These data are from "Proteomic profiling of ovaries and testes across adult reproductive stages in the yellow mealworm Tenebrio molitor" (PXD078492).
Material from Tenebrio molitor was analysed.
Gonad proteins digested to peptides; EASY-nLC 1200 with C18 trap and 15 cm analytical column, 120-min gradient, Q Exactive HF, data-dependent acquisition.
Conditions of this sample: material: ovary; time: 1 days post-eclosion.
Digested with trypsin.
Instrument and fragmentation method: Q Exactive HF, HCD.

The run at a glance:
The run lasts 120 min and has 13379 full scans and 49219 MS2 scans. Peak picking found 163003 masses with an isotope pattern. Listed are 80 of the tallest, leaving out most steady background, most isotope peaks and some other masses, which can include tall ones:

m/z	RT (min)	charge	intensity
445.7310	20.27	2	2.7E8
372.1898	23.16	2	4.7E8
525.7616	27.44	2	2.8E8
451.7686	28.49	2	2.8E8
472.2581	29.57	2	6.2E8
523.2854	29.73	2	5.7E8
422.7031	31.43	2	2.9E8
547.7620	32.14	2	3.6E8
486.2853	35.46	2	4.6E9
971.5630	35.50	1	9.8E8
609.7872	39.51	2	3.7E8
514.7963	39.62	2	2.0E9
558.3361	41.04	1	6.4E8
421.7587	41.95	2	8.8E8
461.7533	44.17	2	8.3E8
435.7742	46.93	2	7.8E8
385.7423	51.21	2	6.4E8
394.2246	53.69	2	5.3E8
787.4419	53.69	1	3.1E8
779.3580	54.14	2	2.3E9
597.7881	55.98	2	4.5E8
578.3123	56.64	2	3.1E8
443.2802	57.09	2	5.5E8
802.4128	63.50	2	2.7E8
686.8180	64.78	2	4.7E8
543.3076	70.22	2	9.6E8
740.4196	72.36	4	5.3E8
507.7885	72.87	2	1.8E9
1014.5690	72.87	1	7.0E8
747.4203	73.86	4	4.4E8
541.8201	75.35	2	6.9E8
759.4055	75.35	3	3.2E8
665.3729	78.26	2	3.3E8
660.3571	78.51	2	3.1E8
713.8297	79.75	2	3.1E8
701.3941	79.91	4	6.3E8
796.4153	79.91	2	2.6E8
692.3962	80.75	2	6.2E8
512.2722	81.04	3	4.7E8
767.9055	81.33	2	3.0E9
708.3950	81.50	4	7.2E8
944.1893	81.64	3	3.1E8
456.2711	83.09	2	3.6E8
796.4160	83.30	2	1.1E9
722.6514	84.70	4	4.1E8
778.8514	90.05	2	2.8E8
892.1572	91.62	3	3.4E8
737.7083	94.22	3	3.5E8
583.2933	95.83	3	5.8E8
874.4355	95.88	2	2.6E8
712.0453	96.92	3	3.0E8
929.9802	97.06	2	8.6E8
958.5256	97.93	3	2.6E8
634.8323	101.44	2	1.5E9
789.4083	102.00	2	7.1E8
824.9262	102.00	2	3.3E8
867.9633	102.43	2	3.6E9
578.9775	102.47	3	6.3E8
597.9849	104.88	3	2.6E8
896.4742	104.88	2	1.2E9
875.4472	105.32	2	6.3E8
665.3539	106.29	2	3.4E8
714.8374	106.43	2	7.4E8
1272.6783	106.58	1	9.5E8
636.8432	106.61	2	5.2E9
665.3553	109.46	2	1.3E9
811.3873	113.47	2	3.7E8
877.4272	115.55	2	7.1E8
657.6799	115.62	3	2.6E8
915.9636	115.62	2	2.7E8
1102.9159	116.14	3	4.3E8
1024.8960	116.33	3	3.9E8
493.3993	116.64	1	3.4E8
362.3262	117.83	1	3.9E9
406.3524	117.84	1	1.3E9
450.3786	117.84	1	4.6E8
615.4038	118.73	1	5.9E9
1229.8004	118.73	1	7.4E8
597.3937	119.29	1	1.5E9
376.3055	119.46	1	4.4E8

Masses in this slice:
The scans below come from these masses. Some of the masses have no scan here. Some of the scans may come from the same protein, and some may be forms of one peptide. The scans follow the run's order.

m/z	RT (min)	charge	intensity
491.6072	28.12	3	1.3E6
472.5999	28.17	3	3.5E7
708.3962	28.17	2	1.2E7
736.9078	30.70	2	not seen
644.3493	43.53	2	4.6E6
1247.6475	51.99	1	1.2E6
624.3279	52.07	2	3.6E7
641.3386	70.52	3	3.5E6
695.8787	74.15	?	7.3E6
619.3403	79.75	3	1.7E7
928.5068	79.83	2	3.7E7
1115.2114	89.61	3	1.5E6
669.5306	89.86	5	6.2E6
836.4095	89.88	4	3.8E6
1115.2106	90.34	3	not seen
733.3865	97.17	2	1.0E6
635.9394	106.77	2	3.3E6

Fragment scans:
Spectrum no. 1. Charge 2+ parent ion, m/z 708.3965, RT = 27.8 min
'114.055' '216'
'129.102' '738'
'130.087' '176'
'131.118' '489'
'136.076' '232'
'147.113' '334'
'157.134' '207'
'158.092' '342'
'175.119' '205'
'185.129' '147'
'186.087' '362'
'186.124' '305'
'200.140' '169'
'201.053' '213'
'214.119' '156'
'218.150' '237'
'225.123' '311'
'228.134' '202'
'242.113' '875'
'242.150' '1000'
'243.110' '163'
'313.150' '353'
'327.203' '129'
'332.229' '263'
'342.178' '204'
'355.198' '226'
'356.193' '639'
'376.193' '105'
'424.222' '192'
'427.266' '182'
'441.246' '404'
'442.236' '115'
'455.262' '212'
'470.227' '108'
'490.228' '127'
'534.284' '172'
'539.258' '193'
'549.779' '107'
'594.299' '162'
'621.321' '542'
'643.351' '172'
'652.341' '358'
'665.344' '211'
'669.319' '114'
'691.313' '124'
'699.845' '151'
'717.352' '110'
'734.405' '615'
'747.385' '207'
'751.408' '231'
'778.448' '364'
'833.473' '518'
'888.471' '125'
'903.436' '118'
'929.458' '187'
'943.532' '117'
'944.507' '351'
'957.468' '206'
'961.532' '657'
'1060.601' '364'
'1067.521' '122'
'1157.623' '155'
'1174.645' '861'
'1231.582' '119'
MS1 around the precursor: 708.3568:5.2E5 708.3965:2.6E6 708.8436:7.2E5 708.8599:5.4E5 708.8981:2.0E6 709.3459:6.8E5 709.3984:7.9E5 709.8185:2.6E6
Rank 1: LQNVQVISSDGKK (99%)
Protein: Apolipophorin (GEV33_014302, A0A8J6LD42)
Peak labels: y_1 147.113; y_3 332.229; y_5 534.284; y_6 621.321; y_7 734.405; y_8 833.473; y_9 961.532; y_10 1060.601; y_11 1174.645; b_2 242.150; b_3 356.193; b_4 455.262; y_1-H2O 129.102; y_1-NH3 130.087; y_9-NH3 944.507; y_11-NH3 1157.623; b_2-NH3 225.123; b_7-NH3 778.448; a_4 427.266; int(GK) 186.124; int(VQ-CO) 200.140; int(NV) 214.119; int(VQ) 228.134; int(QN) 243.110; int(VQV) 327.203; int(QNV) 342.178; int(NVQV) 441.246

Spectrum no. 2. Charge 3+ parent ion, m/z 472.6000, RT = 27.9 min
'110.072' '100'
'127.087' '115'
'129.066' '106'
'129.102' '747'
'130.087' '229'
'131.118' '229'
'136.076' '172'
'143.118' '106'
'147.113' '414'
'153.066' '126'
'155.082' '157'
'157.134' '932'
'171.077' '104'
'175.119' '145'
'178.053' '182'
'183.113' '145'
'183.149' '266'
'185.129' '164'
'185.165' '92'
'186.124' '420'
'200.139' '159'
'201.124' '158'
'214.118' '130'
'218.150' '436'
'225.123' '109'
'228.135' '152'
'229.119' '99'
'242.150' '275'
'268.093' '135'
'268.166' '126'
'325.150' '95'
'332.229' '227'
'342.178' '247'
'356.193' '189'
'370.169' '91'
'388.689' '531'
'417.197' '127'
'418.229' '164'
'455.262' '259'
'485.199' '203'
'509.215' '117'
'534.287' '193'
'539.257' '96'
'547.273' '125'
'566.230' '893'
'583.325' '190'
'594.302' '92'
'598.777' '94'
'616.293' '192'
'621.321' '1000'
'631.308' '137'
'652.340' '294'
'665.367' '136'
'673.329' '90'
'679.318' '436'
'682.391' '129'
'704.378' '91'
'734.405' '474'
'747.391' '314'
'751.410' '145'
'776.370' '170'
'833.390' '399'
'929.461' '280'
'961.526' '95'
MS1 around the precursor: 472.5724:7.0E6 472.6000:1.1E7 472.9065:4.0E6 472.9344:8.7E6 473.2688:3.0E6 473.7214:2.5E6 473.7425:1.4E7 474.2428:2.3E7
The same neutral mass as scan 1, at another charge and at about the same time. The peaks in common include scan 1's b_3, b_4, y_1, y_3, y_5, y_6, y_7 and y_9.
Rank 1: LQNVQVISSDGKK (99%)
Protein: Apolipophorin (GEV33_014302, A0A8J6LD42)
Peak labels: y_1 147.113; y_3 332.229; y_5 534.287; y_6 621.321; y_7 734.405; y_9 961.526; b_2 242.150; b_3 356.193; b_4 455.262; b_5 583.325; b_6 682.391; y_1-H2O 129.102; y_1-NH3 130.087; b_2-NH3 225.123; b_6-NH3 665.367; int(QNV) 342.178

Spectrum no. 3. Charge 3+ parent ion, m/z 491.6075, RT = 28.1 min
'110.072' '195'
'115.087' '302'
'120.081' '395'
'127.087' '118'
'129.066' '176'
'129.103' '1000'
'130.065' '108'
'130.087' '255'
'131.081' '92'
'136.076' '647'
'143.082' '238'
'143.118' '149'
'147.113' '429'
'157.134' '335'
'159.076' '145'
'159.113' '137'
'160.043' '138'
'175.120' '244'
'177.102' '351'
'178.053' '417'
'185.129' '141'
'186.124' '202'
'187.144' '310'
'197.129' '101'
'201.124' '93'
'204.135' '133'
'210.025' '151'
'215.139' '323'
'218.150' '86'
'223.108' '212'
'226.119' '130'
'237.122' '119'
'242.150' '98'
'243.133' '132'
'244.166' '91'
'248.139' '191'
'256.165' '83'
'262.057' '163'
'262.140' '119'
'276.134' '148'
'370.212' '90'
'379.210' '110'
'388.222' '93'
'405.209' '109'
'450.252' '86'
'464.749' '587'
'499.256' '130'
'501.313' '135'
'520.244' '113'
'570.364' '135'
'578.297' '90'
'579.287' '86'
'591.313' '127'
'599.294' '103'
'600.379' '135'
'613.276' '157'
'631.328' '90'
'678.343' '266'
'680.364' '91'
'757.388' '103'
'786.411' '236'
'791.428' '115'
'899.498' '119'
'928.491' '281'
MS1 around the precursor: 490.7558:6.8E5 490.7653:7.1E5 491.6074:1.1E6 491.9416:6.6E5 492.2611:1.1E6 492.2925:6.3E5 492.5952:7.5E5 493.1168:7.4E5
Rank 1: LQNVQVISSD(cam)GKK (30%) / LQNVQVISSDGK(cam)K (10%)
Protein: Apolipophorin (GEV33_014302, A0A8J6LD42), if the peptide is right
Peak labels for the first candidate: y_1 147.113; y_5 591.313; y_6 678.343; y_7 791.428; y_12 2+ 680.364; b_2 242.150; y_1-H2O 129.103; y_1-NH3 130.087

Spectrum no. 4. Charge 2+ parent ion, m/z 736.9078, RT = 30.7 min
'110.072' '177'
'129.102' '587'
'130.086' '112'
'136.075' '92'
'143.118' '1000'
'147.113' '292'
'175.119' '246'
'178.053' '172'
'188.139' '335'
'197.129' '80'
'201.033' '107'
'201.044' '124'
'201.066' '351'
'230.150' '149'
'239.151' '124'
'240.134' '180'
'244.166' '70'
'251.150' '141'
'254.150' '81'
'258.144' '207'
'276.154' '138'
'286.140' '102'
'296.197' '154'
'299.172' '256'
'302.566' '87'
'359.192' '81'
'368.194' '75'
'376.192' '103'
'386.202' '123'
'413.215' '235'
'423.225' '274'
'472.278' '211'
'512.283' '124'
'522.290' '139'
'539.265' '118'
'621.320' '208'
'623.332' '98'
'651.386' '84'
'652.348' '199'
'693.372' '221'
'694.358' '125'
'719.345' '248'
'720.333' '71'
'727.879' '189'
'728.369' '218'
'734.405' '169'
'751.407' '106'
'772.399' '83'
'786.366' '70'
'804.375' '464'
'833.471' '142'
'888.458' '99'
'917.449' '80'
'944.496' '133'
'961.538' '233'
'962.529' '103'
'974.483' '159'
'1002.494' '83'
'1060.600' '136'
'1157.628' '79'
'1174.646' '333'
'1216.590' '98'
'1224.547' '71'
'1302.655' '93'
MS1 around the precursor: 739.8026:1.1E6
Relative to scan 1, the neutral mass is about 57.02 Da heavier. Shared peaks include that scan's y_1, y_6, y_7, y_8, y_9, y_10 and y_11. Shifted by that mass: scan 1's b_2 to 299.172, b_3 to 413.215, b_4 to 512.283.
Rank 1: (cam)-LQNVQVISSDGKK (70%)
Protein: Apolipophorin (GEV33_014302, A0A8J6LD42), if the peptide is right
Peak labels: y_1 147.113; y_6 621.320; y_7 734.405; y_8 833.471; y_9 961.538; y_10 1060.600; y_11 1174.646; b_2 299.172; b_3 413.215; b_4 512.283; y_1-H2O 129.102; y_1-NH3 130.086; y_7-NH3 2+ 359.192; y_10-NH3 2+ 522.290; y_11-NH3 1157.628; a_1 143.118

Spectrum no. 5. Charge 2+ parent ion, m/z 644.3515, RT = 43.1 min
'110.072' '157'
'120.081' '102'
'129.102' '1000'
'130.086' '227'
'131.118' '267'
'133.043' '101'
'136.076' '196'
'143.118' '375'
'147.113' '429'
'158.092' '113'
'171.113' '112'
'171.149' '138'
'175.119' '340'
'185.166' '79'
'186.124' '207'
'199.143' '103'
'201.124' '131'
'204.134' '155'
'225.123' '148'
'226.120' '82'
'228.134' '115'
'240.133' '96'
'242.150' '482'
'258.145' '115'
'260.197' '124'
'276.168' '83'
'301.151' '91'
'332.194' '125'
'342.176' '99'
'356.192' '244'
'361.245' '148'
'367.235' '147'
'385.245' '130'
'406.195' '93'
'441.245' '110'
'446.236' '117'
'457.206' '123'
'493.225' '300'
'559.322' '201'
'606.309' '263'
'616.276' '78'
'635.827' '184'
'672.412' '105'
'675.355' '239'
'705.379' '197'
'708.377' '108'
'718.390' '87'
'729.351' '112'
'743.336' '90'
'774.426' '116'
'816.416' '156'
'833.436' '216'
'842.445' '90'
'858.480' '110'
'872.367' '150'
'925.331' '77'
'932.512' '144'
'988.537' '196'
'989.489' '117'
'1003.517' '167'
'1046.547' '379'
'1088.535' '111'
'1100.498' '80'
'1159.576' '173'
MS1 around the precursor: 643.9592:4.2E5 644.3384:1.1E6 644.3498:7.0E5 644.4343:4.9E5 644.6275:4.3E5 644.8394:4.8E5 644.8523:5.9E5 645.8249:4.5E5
Against scan 2, this peptide measures about 128.09 Da lighter. Shared peaks include that scan's b_2, b_3 and y_1. Shifted by that mass: scan 2's y_3 to 204.134 (y_2 here), y_5 to 406.195 (y_4 here), y_6 to 493.225 (y_5 here), y_7 to 606.309 (y_6 here), y_9 to 833.436 (y_8 here).
Rank 1: LQNVQVISSDGK (99%)
Protein: Apolipophorin (GEV33_014302, A0A8J6LD42)
Peak labels: y_1 147.113; y_2 204.134; y_4 406.195; y_5 493.225; y_6 606.309; y_7 705.379; y_8 833.436; y_9 932.512; y_10 1046.547; b_2 242.150; b_3 356.192; y_1-H2O 129.102; y_1-NH3 130.086; y_3-H2O 301.151; y_8-NH3 816.416; b_2-NH3 225.123; int(QNV) 342.176; int(NVQV) 441.245
Another precursor seems to contribute: KGDEWILNGQK (2+), giving b_2 186.124; y_3 332.194; y_4 446.236; y_5 559.322; b_5 616.276; b_6 729.351; b_7 842.445; y_7 858.480; y_10 1159.576

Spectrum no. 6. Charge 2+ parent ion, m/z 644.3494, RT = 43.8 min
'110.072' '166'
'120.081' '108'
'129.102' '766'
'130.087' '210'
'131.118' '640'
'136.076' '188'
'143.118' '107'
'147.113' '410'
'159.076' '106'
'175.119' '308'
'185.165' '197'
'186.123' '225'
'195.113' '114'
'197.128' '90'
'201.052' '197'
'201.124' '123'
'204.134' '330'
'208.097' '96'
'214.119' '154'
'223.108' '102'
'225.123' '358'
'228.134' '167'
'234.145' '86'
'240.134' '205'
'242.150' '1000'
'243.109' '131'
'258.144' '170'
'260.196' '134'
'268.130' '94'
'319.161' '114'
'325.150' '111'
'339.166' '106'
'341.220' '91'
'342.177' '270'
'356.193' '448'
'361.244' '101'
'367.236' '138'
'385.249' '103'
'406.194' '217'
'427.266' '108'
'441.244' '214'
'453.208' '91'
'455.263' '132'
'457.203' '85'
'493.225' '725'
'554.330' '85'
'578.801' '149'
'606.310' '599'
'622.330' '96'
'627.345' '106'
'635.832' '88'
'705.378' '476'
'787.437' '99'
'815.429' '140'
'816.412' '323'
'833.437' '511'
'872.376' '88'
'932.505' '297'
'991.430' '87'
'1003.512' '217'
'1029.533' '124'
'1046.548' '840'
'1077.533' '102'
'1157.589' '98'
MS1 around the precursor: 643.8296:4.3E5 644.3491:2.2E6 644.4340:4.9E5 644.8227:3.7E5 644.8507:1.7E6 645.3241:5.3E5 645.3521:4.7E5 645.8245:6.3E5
Same precursor as scan 5. Shared peaks include scan 5's y_2, y_4, y_5, y_6, y_7, y_8, y_9 and y_10.
Rank 1: LQNVQVISSDGK (99%)
Protein: Apolipophorin (GEV33_014302, A0A8J6LD42)
Peak labels: y_1 147.113; y_2 204.134; y_3 319.161; y_4 406.194; y_5 493.225; y_6 606.310; y_7 705.378; y_8 833.437; y_9 932.505; y_10 1046.548; b_2 242.150; b_3 356.193; b_4 455.263; y_1-H2O 129.102; y_1-NH3 130.087; y_2-H2O 186.123; y_8-H2O 815.429; y_8-NH3 816.412; y_11-NH3 1157.589; y_11-H2O 2+ 578.801; b_2-NH3 225.123; b_3-NH3 339.166; a_4 427.266; precursor-NH3 2+ 635.832; int(IS) 201.124; int(NV) 214.119; int(VQ) 228.134; int(QN) 243.109; int(QVI) 341.220; int(QNV) 342.177; int(NVQV) 441.244

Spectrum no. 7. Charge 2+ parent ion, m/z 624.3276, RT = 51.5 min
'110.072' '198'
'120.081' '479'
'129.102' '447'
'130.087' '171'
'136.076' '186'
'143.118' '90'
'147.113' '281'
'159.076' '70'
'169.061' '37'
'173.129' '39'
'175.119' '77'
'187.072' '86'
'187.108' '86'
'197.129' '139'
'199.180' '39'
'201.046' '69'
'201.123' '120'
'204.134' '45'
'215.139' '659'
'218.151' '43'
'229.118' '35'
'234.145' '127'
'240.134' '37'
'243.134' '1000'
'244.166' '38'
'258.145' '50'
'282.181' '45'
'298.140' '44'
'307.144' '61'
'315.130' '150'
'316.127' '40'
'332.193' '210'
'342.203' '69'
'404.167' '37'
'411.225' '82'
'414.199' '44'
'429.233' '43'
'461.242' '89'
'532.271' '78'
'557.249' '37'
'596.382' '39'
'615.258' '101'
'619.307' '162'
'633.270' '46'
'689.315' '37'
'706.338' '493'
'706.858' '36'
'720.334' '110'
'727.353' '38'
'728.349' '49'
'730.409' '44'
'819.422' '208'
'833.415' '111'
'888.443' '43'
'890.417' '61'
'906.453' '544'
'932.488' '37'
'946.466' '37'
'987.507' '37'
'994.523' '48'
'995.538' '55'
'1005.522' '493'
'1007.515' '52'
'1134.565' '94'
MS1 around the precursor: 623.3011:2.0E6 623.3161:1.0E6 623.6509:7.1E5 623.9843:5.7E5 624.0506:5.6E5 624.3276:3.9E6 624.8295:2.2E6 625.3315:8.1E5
Rank 1: IEVSLSSAEGQK (99%)
Protein: Apolipophorin (GEV33_014302, A0A8J6LD42)
Peak labels: y_1 147.113; y_3 332.193; y_5 532.271; y_6 619.307; y_7 706.338; y_8 819.422; y_9 906.453; y_10 1005.522; y_11 1134.565; b_2 243.134; b_3 342.203; b_4 429.233; y_1-H2O 129.102; y_1-NH3 130.087; y_2-NH3 258.145; y_7-NH3 689.315; y_9-H2O 888.443; y_10-H2O 987.507; b_4-H2O 411.225; a_2 215.139; int(SA) 159.076; int(EG-H2O) 169.061; int(SL-CO) 173.129; int(EG) 187.072; int(VS) 187.108; int(SL) 201.123; int(EV) 229.118; int(EGQ) 315.130

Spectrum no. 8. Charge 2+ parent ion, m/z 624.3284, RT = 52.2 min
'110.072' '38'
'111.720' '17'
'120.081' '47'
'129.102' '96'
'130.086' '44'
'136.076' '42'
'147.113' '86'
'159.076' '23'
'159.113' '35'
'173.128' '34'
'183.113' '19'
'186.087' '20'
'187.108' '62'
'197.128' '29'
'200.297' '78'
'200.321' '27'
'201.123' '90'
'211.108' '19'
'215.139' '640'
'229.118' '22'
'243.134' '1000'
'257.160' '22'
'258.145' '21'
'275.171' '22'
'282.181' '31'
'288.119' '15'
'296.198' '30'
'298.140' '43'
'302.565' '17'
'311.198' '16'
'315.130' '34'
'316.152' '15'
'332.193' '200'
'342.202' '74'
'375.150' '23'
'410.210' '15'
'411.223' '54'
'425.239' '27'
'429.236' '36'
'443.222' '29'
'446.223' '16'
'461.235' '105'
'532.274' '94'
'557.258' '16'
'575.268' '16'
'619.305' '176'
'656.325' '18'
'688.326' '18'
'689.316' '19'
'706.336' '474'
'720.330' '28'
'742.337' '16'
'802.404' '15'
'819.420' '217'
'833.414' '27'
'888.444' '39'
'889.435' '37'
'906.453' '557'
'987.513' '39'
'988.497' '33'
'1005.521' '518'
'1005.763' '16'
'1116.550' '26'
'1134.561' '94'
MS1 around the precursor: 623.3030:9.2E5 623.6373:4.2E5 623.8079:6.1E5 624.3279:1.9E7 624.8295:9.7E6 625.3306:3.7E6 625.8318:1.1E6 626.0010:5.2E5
Same precursor as scan 7. Shared peaks include that scan's y_3, y_5, y_6, y_7, y_8, y_9, y_10 and y_11.
Rank 1: IEVSLSSAEGQK (99%)
Protein: Apolipophorin (GEV33_014302, A0A8J6LD42)
Peak labels: y_1 147.113; y_2 275.171; y_3 332.193; y_4 461.235; y_5 532.274; y_6 619.305; y_7 706.336; y_8 819.420; y_8 2+ 410.210; y_9 906.453; y_10 1005.521; y_11 1134.561; b_2 243.134; b_3 342.202; b_4 429.236; y_1-H2O 129.102; y_1-NH3 130.086; y_2-H2O 257.160; y_2-NH3 258.145; y_4-H2O 443.222; y_7-H2O 688.326; y_7-NH3 689.316; y_9-H2O 888.444; y_10-H2O 987.513; y_10-NH3 988.497; y_11-H2O 1116.550; b_4-H2O 411.223; a_2 215.139; int(SA) 159.076; int(VS-CO) 159.113; int(SL-CO) 173.128; int(SL-H2O) 183.113; int(GQ) 186.087; int(VS) 187.108; int(SL) 201.123; int(EV-H2O) 211.108; int(EV) 229.118; int(SAE) 288.119; int(EVS-H2O) 298.140; int(EGQ) 315.130; int(EVS) 316.152; int(SSAE) 375.150

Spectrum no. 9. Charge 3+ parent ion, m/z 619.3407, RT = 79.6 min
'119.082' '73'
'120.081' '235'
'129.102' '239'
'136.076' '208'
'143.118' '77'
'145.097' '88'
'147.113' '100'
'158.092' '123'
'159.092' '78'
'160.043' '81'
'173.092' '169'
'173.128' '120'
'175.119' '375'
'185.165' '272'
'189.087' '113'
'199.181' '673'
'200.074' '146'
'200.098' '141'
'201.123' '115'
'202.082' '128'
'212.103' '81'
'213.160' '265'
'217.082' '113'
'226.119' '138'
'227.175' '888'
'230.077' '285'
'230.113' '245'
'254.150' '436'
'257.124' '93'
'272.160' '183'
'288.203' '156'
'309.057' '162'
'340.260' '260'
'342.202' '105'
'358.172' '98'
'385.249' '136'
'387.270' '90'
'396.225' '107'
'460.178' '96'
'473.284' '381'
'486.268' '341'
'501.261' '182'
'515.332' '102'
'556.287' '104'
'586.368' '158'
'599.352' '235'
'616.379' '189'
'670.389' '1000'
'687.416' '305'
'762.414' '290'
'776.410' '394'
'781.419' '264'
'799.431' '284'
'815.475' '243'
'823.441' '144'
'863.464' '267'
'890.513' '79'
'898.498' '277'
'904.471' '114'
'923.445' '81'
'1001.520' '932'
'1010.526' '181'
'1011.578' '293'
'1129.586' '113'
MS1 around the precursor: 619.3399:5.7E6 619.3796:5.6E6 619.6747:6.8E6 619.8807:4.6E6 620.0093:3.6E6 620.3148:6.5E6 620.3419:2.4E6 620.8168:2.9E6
Rank 1: ATVLLTQQPQC(cam)TQVLR (99%)
Protein: Apolipophorin (GEV33_014302, A0A8J6LD42)
Peak labels: y_1 175.119; y_2 288.203; y_3 387.270; y_4 515.332; y_5 616.379; y_6 776.410; y_7 904.471; y_8 1001.520; y_8 2+ 501.261; y_9 1129.586; b_2 173.092; b_3 272.160; b_4 385.249; y_1-NH3 158.092; y_5-NH3 599.352; y_9-H2O 2+ 556.287; b_3-H2O 254.150; a_2 145.097; int(TQQ) 358.172
Another precursor seems to contribute: LLLVEPGLQQK (2+), giving y_1 147.113; b_2 227.175; b_3 340.260; y_6 670.389; y_7 799.431; y_8 898.498; y_9 1011.578

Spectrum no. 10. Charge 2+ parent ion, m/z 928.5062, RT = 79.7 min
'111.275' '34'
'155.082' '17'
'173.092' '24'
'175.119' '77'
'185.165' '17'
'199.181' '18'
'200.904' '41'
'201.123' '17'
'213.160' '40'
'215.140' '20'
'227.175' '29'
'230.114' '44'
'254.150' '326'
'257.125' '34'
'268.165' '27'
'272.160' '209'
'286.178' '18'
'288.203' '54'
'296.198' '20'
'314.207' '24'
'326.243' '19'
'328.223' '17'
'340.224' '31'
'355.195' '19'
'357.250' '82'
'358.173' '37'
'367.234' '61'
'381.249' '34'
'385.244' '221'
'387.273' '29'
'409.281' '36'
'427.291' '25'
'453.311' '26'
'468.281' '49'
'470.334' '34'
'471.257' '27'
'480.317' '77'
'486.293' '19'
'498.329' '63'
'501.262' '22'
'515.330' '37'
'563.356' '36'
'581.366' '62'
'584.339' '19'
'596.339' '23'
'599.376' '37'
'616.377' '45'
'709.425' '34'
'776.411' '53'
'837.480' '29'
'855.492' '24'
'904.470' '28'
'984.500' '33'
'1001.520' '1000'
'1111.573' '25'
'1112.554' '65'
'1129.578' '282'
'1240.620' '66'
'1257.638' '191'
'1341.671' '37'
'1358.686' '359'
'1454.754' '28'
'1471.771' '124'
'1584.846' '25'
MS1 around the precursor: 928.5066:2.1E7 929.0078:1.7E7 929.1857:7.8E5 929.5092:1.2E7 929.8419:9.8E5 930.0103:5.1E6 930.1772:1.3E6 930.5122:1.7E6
The same neutral mass as scan 9, at another charge and at about the same time. Shared peaks include that scan's y_3, y_4, y_5, y_6, y_7, y_8, y_8 2+ and y_9.
Rank 1: ATVLLTQQPQC(cam)TQVLR (99%)
Protein: Apolipophorin (GEV33_014302, A0A8J6LD42)
Peak labels: y_1 175.119; y_2 288.203; y_3 387.273; y_4 515.330; y_5 616.377; y_6 776.411; y_7 904.470; y_8 1001.520; y_8 2+ 501.262; y_9 1129.578; y_10 1257.638; y_11 1358.686; y_12 1471.771; y_13 1584.846; b_2 173.092; b_3 272.160; b_4 385.244; b_5 498.329; b_6 599.376; b_8 855.492; y_8-NH3 984.500; y_9-H2O 1111.573; y_9-NH3 1112.554; y_12-NH3 1454.754; b_2-H2O 155.082; b_3-H2O 254.150; b_4-H2O 367.234; b_5-H2O 480.317; b_6-H2O 581.366; b_7-H2O 709.425; b_8-H2O 837.480; a_4 357.250; a_5 470.334; int(VL-CO) 185.165; int(LL-CO) 199.181; int(TV) 201.123; int(VL) 213.160; int(LT) 215.140; int(LL) 227.175; int(TQ) 230.114; int(QQ) 257.125; int(TVL-H2O) 296.198; int(TVL) 314.207; int(VLL) 326.243; int(LLT) 328.223; int(TQQ) 358.173; int(TVLL) 427.291; int(LTQQ) 471.257

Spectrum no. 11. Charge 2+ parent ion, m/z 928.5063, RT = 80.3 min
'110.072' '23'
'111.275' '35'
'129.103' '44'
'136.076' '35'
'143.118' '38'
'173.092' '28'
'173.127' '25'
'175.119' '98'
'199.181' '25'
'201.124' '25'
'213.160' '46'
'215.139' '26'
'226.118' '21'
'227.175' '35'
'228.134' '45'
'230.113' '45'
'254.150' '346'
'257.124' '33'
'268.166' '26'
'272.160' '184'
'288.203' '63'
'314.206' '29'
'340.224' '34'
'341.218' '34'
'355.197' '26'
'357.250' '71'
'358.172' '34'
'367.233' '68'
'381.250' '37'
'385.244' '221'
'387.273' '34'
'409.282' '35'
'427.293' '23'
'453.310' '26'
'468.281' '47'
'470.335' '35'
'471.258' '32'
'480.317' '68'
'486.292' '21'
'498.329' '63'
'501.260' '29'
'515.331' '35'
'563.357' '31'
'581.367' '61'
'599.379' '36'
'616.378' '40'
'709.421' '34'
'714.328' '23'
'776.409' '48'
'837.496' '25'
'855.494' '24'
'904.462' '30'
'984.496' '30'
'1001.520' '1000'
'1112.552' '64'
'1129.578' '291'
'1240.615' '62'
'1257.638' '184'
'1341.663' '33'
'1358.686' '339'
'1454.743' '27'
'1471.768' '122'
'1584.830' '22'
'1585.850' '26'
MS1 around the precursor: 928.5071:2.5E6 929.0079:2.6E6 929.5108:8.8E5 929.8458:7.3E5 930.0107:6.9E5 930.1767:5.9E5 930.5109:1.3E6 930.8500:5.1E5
The same precursor as scan 10. The peaks in common include scan 10's y_6, y_7, y_8, y_8 2+, y_9, y_10, y_11 and y_12.
Rank 1: ATVLLTQQPQC(cam)TQVLR (99%)
Protein: Apolipophorin (GEV33_014302, A0A8J6LD42)
Peak labels: y_1 175.119; y_2 288.203; y_3 387.273; y_4 515.331; y_5 616.378; y_6 776.409; y_7 904.462; y_8 1001.520; y_8 2+ 501.260; y_9 1129.578; y_10 1257.638; y_11 1358.686; y_12 1471.768; b_2 173.092; b_3 272.160; b_4 385.244; b_5 498.329; b_6 599.379; b_8 855.494; y_8-NH3 984.496; y_9-NH3 1112.552; y_12-NH3 1454.743; b_3-H2O 254.150; b_4-H2O 367.233; b_5-H2O 480.317; b_6-H2O 581.367; b_7-H2O 709.421; a_4 357.250; a_5 470.335; int(TV-CO) 173.127; int(LL-CO) 199.181; int(TV) 201.124; int(VL) 213.160; int(LT) 215.139; int(QP) 226.118; int(LL) 227.175; int(QV) 228.134; int(TQ) 230.113; int(QQ) 257.124; int(TVL) 314.206; int(QVL) 341.218; int(TQQ) 358.172; int(TVLL) 427.293; int(LTQQ) 471.258; int(PQC(cam)TQV) 714.328

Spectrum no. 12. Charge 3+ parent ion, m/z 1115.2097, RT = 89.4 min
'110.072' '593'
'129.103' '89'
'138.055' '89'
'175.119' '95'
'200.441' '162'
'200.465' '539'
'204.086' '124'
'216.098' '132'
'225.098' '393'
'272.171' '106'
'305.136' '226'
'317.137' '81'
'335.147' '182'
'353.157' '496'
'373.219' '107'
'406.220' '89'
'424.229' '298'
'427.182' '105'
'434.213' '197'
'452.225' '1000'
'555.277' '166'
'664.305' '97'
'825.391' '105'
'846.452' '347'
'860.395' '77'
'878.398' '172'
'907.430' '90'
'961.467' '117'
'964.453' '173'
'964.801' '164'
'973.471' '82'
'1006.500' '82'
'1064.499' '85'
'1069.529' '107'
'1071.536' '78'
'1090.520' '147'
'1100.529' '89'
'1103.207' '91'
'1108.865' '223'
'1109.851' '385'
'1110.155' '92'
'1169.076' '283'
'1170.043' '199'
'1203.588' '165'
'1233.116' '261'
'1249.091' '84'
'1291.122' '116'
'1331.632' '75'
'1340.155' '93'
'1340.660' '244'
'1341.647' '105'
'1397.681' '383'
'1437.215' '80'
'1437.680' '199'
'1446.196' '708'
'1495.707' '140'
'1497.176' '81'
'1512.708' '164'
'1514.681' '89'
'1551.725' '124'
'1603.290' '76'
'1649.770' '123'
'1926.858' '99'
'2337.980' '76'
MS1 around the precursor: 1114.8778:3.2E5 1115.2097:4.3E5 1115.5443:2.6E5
Rank 1: HSQVPDVDKPISINYHDGHLEDSIC(cam)ITPR via the M+1 peak (99%)
Protein: Apolipophorin (GEV33_014302, A0A8J6LD42)
Peak labels: y_1 175.119; y_2 272.171; y_3 373.219; y_7 846.452; y_8 961.467; y_9 1090.520; y_11 1340.660; y_12 1397.681; y_13 1512.708; y_14 1649.770; y_14 2+ 825.391; y_16 1926.858; y_20 2+ 1169.076; y_21 2+ 1233.116; y_23 2+ 1340.155; y_25 2+ 1446.196; y_28 2+ 1603.290; b_2 225.098; b_3 353.157; b_4 452.225; b_6 664.305; b_8 878.398; b_9 1006.500; b_17 2+ 973.471; b_22 2+ 1249.091; y_25-NH3 2+ 1437.680; b_3-H2O 335.147; b_4-H2O 434.213; b_8-H2O 860.395; a_4 424.229; precursor-H2O 3+ 1108.865; int(SQ) 216.098; int(PDVD) 427.182; int(PDVDK) 555.277; immonium H 110.072

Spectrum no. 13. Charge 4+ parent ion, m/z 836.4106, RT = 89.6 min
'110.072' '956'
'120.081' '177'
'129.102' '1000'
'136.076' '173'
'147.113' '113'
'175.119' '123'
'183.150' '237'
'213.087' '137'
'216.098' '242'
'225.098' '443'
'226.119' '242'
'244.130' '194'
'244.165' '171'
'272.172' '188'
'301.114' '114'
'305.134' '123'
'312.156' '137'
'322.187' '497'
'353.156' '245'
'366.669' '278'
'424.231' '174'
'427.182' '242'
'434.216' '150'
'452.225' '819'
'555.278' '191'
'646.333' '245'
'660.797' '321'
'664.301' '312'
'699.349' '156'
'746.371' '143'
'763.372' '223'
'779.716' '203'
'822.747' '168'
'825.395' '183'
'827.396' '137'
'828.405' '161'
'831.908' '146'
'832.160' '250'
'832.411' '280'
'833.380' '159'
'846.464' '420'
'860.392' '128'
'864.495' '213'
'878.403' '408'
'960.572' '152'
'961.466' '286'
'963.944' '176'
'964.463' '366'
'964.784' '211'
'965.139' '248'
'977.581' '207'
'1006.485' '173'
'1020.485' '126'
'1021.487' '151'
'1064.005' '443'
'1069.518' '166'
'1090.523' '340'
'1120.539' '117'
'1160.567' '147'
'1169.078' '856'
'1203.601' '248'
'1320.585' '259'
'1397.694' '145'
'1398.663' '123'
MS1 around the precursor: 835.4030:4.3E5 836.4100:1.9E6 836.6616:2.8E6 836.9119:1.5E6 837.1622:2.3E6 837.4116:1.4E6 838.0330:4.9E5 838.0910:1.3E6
Rank 1: HSQVPDVDKPISINYHDGHLEDSIC(cam)ITPR (99%)
Protein: Apolipophorin (GEV33_014302, A0A8J6LD42)
Peak labels: y_1 175.119; y_2 272.172; y_5 646.333; y_7 846.464; y_8 961.466; y_9 1090.523; y_10 1203.601; y_12 1397.694; y_12 2+ 699.349; y_14 2+ 825.395; y_16 2+ 963.944; y_17 2+ 1020.485; y_18 2+ 1064.005; y_19 2+ 1120.539; y_20 2+ 1169.078; y_20 3+ 779.716; y_25 3+ 964.463; b_2 225.098; b_3 353.156; b_4 452.225; b_6 664.301; b_7 763.372; b_8 878.403; b_9 1006.485; y_20-NH3 2+ 1160.567; b_4-H2O 434.216; b_8-H2O 860.392; a_4 424.231; precursor-H2O 4+ 831.908; precursor-NH3 4+ 832.160; int(PD) 213.087; int(SQ) 216.098; int(DK) 244.130; int(VPD) 312.156; int(PDVD) 427.182; int(PDVDK) 555.278; immonium H 110.072; immonium Y 136.076; precursor-NH3 4+ 13C 832.411

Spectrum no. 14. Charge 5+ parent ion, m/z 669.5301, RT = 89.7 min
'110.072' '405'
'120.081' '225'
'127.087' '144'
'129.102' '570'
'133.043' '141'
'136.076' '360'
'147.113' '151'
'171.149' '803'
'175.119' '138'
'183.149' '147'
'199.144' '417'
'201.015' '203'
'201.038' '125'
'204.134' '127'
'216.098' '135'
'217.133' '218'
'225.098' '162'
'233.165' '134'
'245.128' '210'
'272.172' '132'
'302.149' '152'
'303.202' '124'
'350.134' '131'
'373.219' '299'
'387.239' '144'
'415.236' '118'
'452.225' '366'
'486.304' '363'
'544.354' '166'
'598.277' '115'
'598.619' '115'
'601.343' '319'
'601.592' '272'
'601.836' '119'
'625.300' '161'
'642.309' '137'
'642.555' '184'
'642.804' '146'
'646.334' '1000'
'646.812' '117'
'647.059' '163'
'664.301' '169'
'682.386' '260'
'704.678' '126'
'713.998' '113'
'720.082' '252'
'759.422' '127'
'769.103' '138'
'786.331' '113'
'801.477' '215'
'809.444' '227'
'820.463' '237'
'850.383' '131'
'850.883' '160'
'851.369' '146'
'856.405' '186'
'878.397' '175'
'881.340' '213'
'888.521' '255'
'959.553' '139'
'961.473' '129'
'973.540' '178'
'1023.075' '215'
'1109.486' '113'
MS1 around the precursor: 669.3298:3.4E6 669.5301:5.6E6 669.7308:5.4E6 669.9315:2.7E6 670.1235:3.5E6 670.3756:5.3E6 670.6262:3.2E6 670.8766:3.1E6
Rank 1: HSQVPDVDKPISINYHDGHLEDSIC(cam)ITPR via the M+1 peak (90%)
Protein: Apolipophorin (GEV33_014302, A0A8J6LD42)
Peak labels: y_1 175.119; y_2 272.172; y_3 373.219; y_4 486.304; y_5 646.334; y_6 759.422; y_8 961.473; b_2 225.098; b_4 452.225; b_6 664.301; b_8 878.397; immonium H 110.072; immonium C(cam) 133.043; immonium Y 136.076

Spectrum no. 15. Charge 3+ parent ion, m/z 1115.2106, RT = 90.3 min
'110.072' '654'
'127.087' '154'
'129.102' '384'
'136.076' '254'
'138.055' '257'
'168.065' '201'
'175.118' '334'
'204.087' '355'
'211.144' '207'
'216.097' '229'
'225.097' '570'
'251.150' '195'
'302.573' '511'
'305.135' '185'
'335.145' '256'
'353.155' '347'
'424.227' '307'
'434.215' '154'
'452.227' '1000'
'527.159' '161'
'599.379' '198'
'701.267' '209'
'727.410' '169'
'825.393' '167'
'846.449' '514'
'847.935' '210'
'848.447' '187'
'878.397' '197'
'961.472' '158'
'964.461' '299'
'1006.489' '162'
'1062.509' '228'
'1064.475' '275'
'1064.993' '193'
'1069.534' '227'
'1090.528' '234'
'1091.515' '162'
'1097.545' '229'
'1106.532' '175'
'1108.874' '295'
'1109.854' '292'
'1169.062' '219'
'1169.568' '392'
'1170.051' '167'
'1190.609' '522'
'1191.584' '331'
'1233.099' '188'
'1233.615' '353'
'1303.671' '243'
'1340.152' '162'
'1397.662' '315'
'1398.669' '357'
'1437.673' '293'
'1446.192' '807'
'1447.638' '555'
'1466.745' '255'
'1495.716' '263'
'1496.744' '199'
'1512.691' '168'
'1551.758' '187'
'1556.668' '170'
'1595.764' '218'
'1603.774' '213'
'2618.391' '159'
Rank 1: HSQVPDVDKPISINYHDGHLEDSIC(cam)ITPR via the M+1 peak (99%)
Protein: Apolipophorin (GEV33_014302, A0A8J6LD42)
Peak labels: y_1 175.118; y_7 846.449; y_8 961.472; y_9 1090.528; y_12 1397.662; y_13 1512.691; y_14 2+ 825.393; y_20 2+ 1169.062; y_21 2+ 1233.099; y_23 2+ 1340.152; y_25 2+ 1446.192; y_26 2+ 1495.716; b_2 225.097; b_3 353.155; b_4 452.227; b_8 878.397; b_9 1006.489; b_12 1303.671; b_21 2+ 1191.584; y_25-NH3 2+ 1437.673; b_3-H2O 335.145; b_4-H2O 434.215; b_17-H2O 2+ 964.461; a_4 424.227; precursor-H2O 3+ 1108.874; int(PI) 211.144; int(SQ) 216.097; int(HL) 251.150; immonium H 110.072; immonium Y 136.076; y_20 2+ 13C 1169.568; y_12 13C 1398.669

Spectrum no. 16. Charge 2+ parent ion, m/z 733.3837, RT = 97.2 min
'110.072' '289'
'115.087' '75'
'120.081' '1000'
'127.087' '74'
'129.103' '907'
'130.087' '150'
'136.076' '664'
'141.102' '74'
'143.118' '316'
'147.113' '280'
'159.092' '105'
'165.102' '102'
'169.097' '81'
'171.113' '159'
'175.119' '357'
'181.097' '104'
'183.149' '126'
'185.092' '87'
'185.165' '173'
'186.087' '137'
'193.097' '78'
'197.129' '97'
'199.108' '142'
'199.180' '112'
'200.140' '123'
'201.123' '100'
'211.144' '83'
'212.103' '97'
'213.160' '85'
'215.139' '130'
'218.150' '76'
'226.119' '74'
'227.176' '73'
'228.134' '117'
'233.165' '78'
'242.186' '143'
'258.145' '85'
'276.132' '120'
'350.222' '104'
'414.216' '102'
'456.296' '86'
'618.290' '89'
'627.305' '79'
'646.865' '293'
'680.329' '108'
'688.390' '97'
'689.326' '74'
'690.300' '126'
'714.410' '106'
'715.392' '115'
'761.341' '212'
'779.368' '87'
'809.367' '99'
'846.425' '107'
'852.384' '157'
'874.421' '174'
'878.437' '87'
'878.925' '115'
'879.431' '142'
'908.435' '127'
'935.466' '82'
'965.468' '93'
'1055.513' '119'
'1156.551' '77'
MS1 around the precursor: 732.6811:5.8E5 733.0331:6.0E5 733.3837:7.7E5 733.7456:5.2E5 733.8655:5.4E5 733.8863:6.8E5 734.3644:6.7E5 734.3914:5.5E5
Rank 1: VLPTFVEFQEEK (95%)
Protein: CHK kinase-like domain-containing protein (GEV33_005952, A0A8J6HKR4)
Peak labels: y_1 147.113; y_5 680.329; y_6 809.367; y_7 908.435; y_8 1055.513; y_9 1156.551; y_10 2+ 627.305; b_2 213.160; y_1-H2O 129.103; y_1-NH3 130.087; y_2-H2O 258.145; a_2 185.165; immonium F 120.081

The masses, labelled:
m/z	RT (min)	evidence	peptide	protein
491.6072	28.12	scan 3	LQNVQVISSD(cam)GKK (only a guess)	Apolipophorin (A0A8J6LD42), if the peptide is right
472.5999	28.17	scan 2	LQNVQVISSDGKK	Apolipophorin (A0A8J6LD42)
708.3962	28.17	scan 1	LQNVQVISSDGKK	Apolipophorin (A0A8J6LD42)
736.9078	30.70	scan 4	(cam)-LQNVQVISSDGKK (uncertain)	Apolipophorin (A0A8J6LD42), if the peptide is right
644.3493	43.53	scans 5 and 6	LQNVQVISSDGK	Apolipophorin (A0A8J6LD42)
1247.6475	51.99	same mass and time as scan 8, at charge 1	IEVSLSSAEGQK	Apolipophorin (A0A8J6LD42)
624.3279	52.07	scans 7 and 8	IEVSLSSAEGQK	Apolipophorin (A0A8J6LD42)
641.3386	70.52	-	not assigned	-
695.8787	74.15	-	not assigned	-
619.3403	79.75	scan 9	ATVLLTQQPQC(cam)TQVLR	Apolipophorin (A0A8J6LD42)
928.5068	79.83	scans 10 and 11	ATVLLTQQPQC(cam)TQVLR	Apolipophorin (A0A8J6LD42)
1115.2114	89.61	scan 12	HSQVPDVDKPISINYHDGHLEDSIC(cam)ITPR via the M+1 peak	Apolipophorin (A0A8J6LD42)
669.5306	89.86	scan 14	HSQVPDVDKPISINYHDGHLEDSIC(cam)ITPR via the M+1 peak	Apolipophorin (A0A8J6LD42)
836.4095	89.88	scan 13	HSQVPDVDKPISINYHDGHLEDSIC(cam)ITPR	Apolipophorin (A0A8J6LD42)
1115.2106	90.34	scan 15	HSQVPDVDKPISINYHDGHLEDSIC(cam)ITPR via the M+1 peak	Apolipophorin (A0A8J6LD42)
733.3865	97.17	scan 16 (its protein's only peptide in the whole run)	VLPTFVEFQEEK	CHK kinase-like domain-containing protein (A0A8J6HKR4) (rests on one peptide)
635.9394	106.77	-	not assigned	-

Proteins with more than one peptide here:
- Scans 1, 2, 5, 6, 7, 8, 9, 10, 11, 12, 13, 14 and 15: 5 peptides of Apolipophorin (GEV33_014302, A0A8J6LD42). These scans cover residues 55-66 and 73-130 of its 3355 residues. Scans 3 and 4 may belong here too.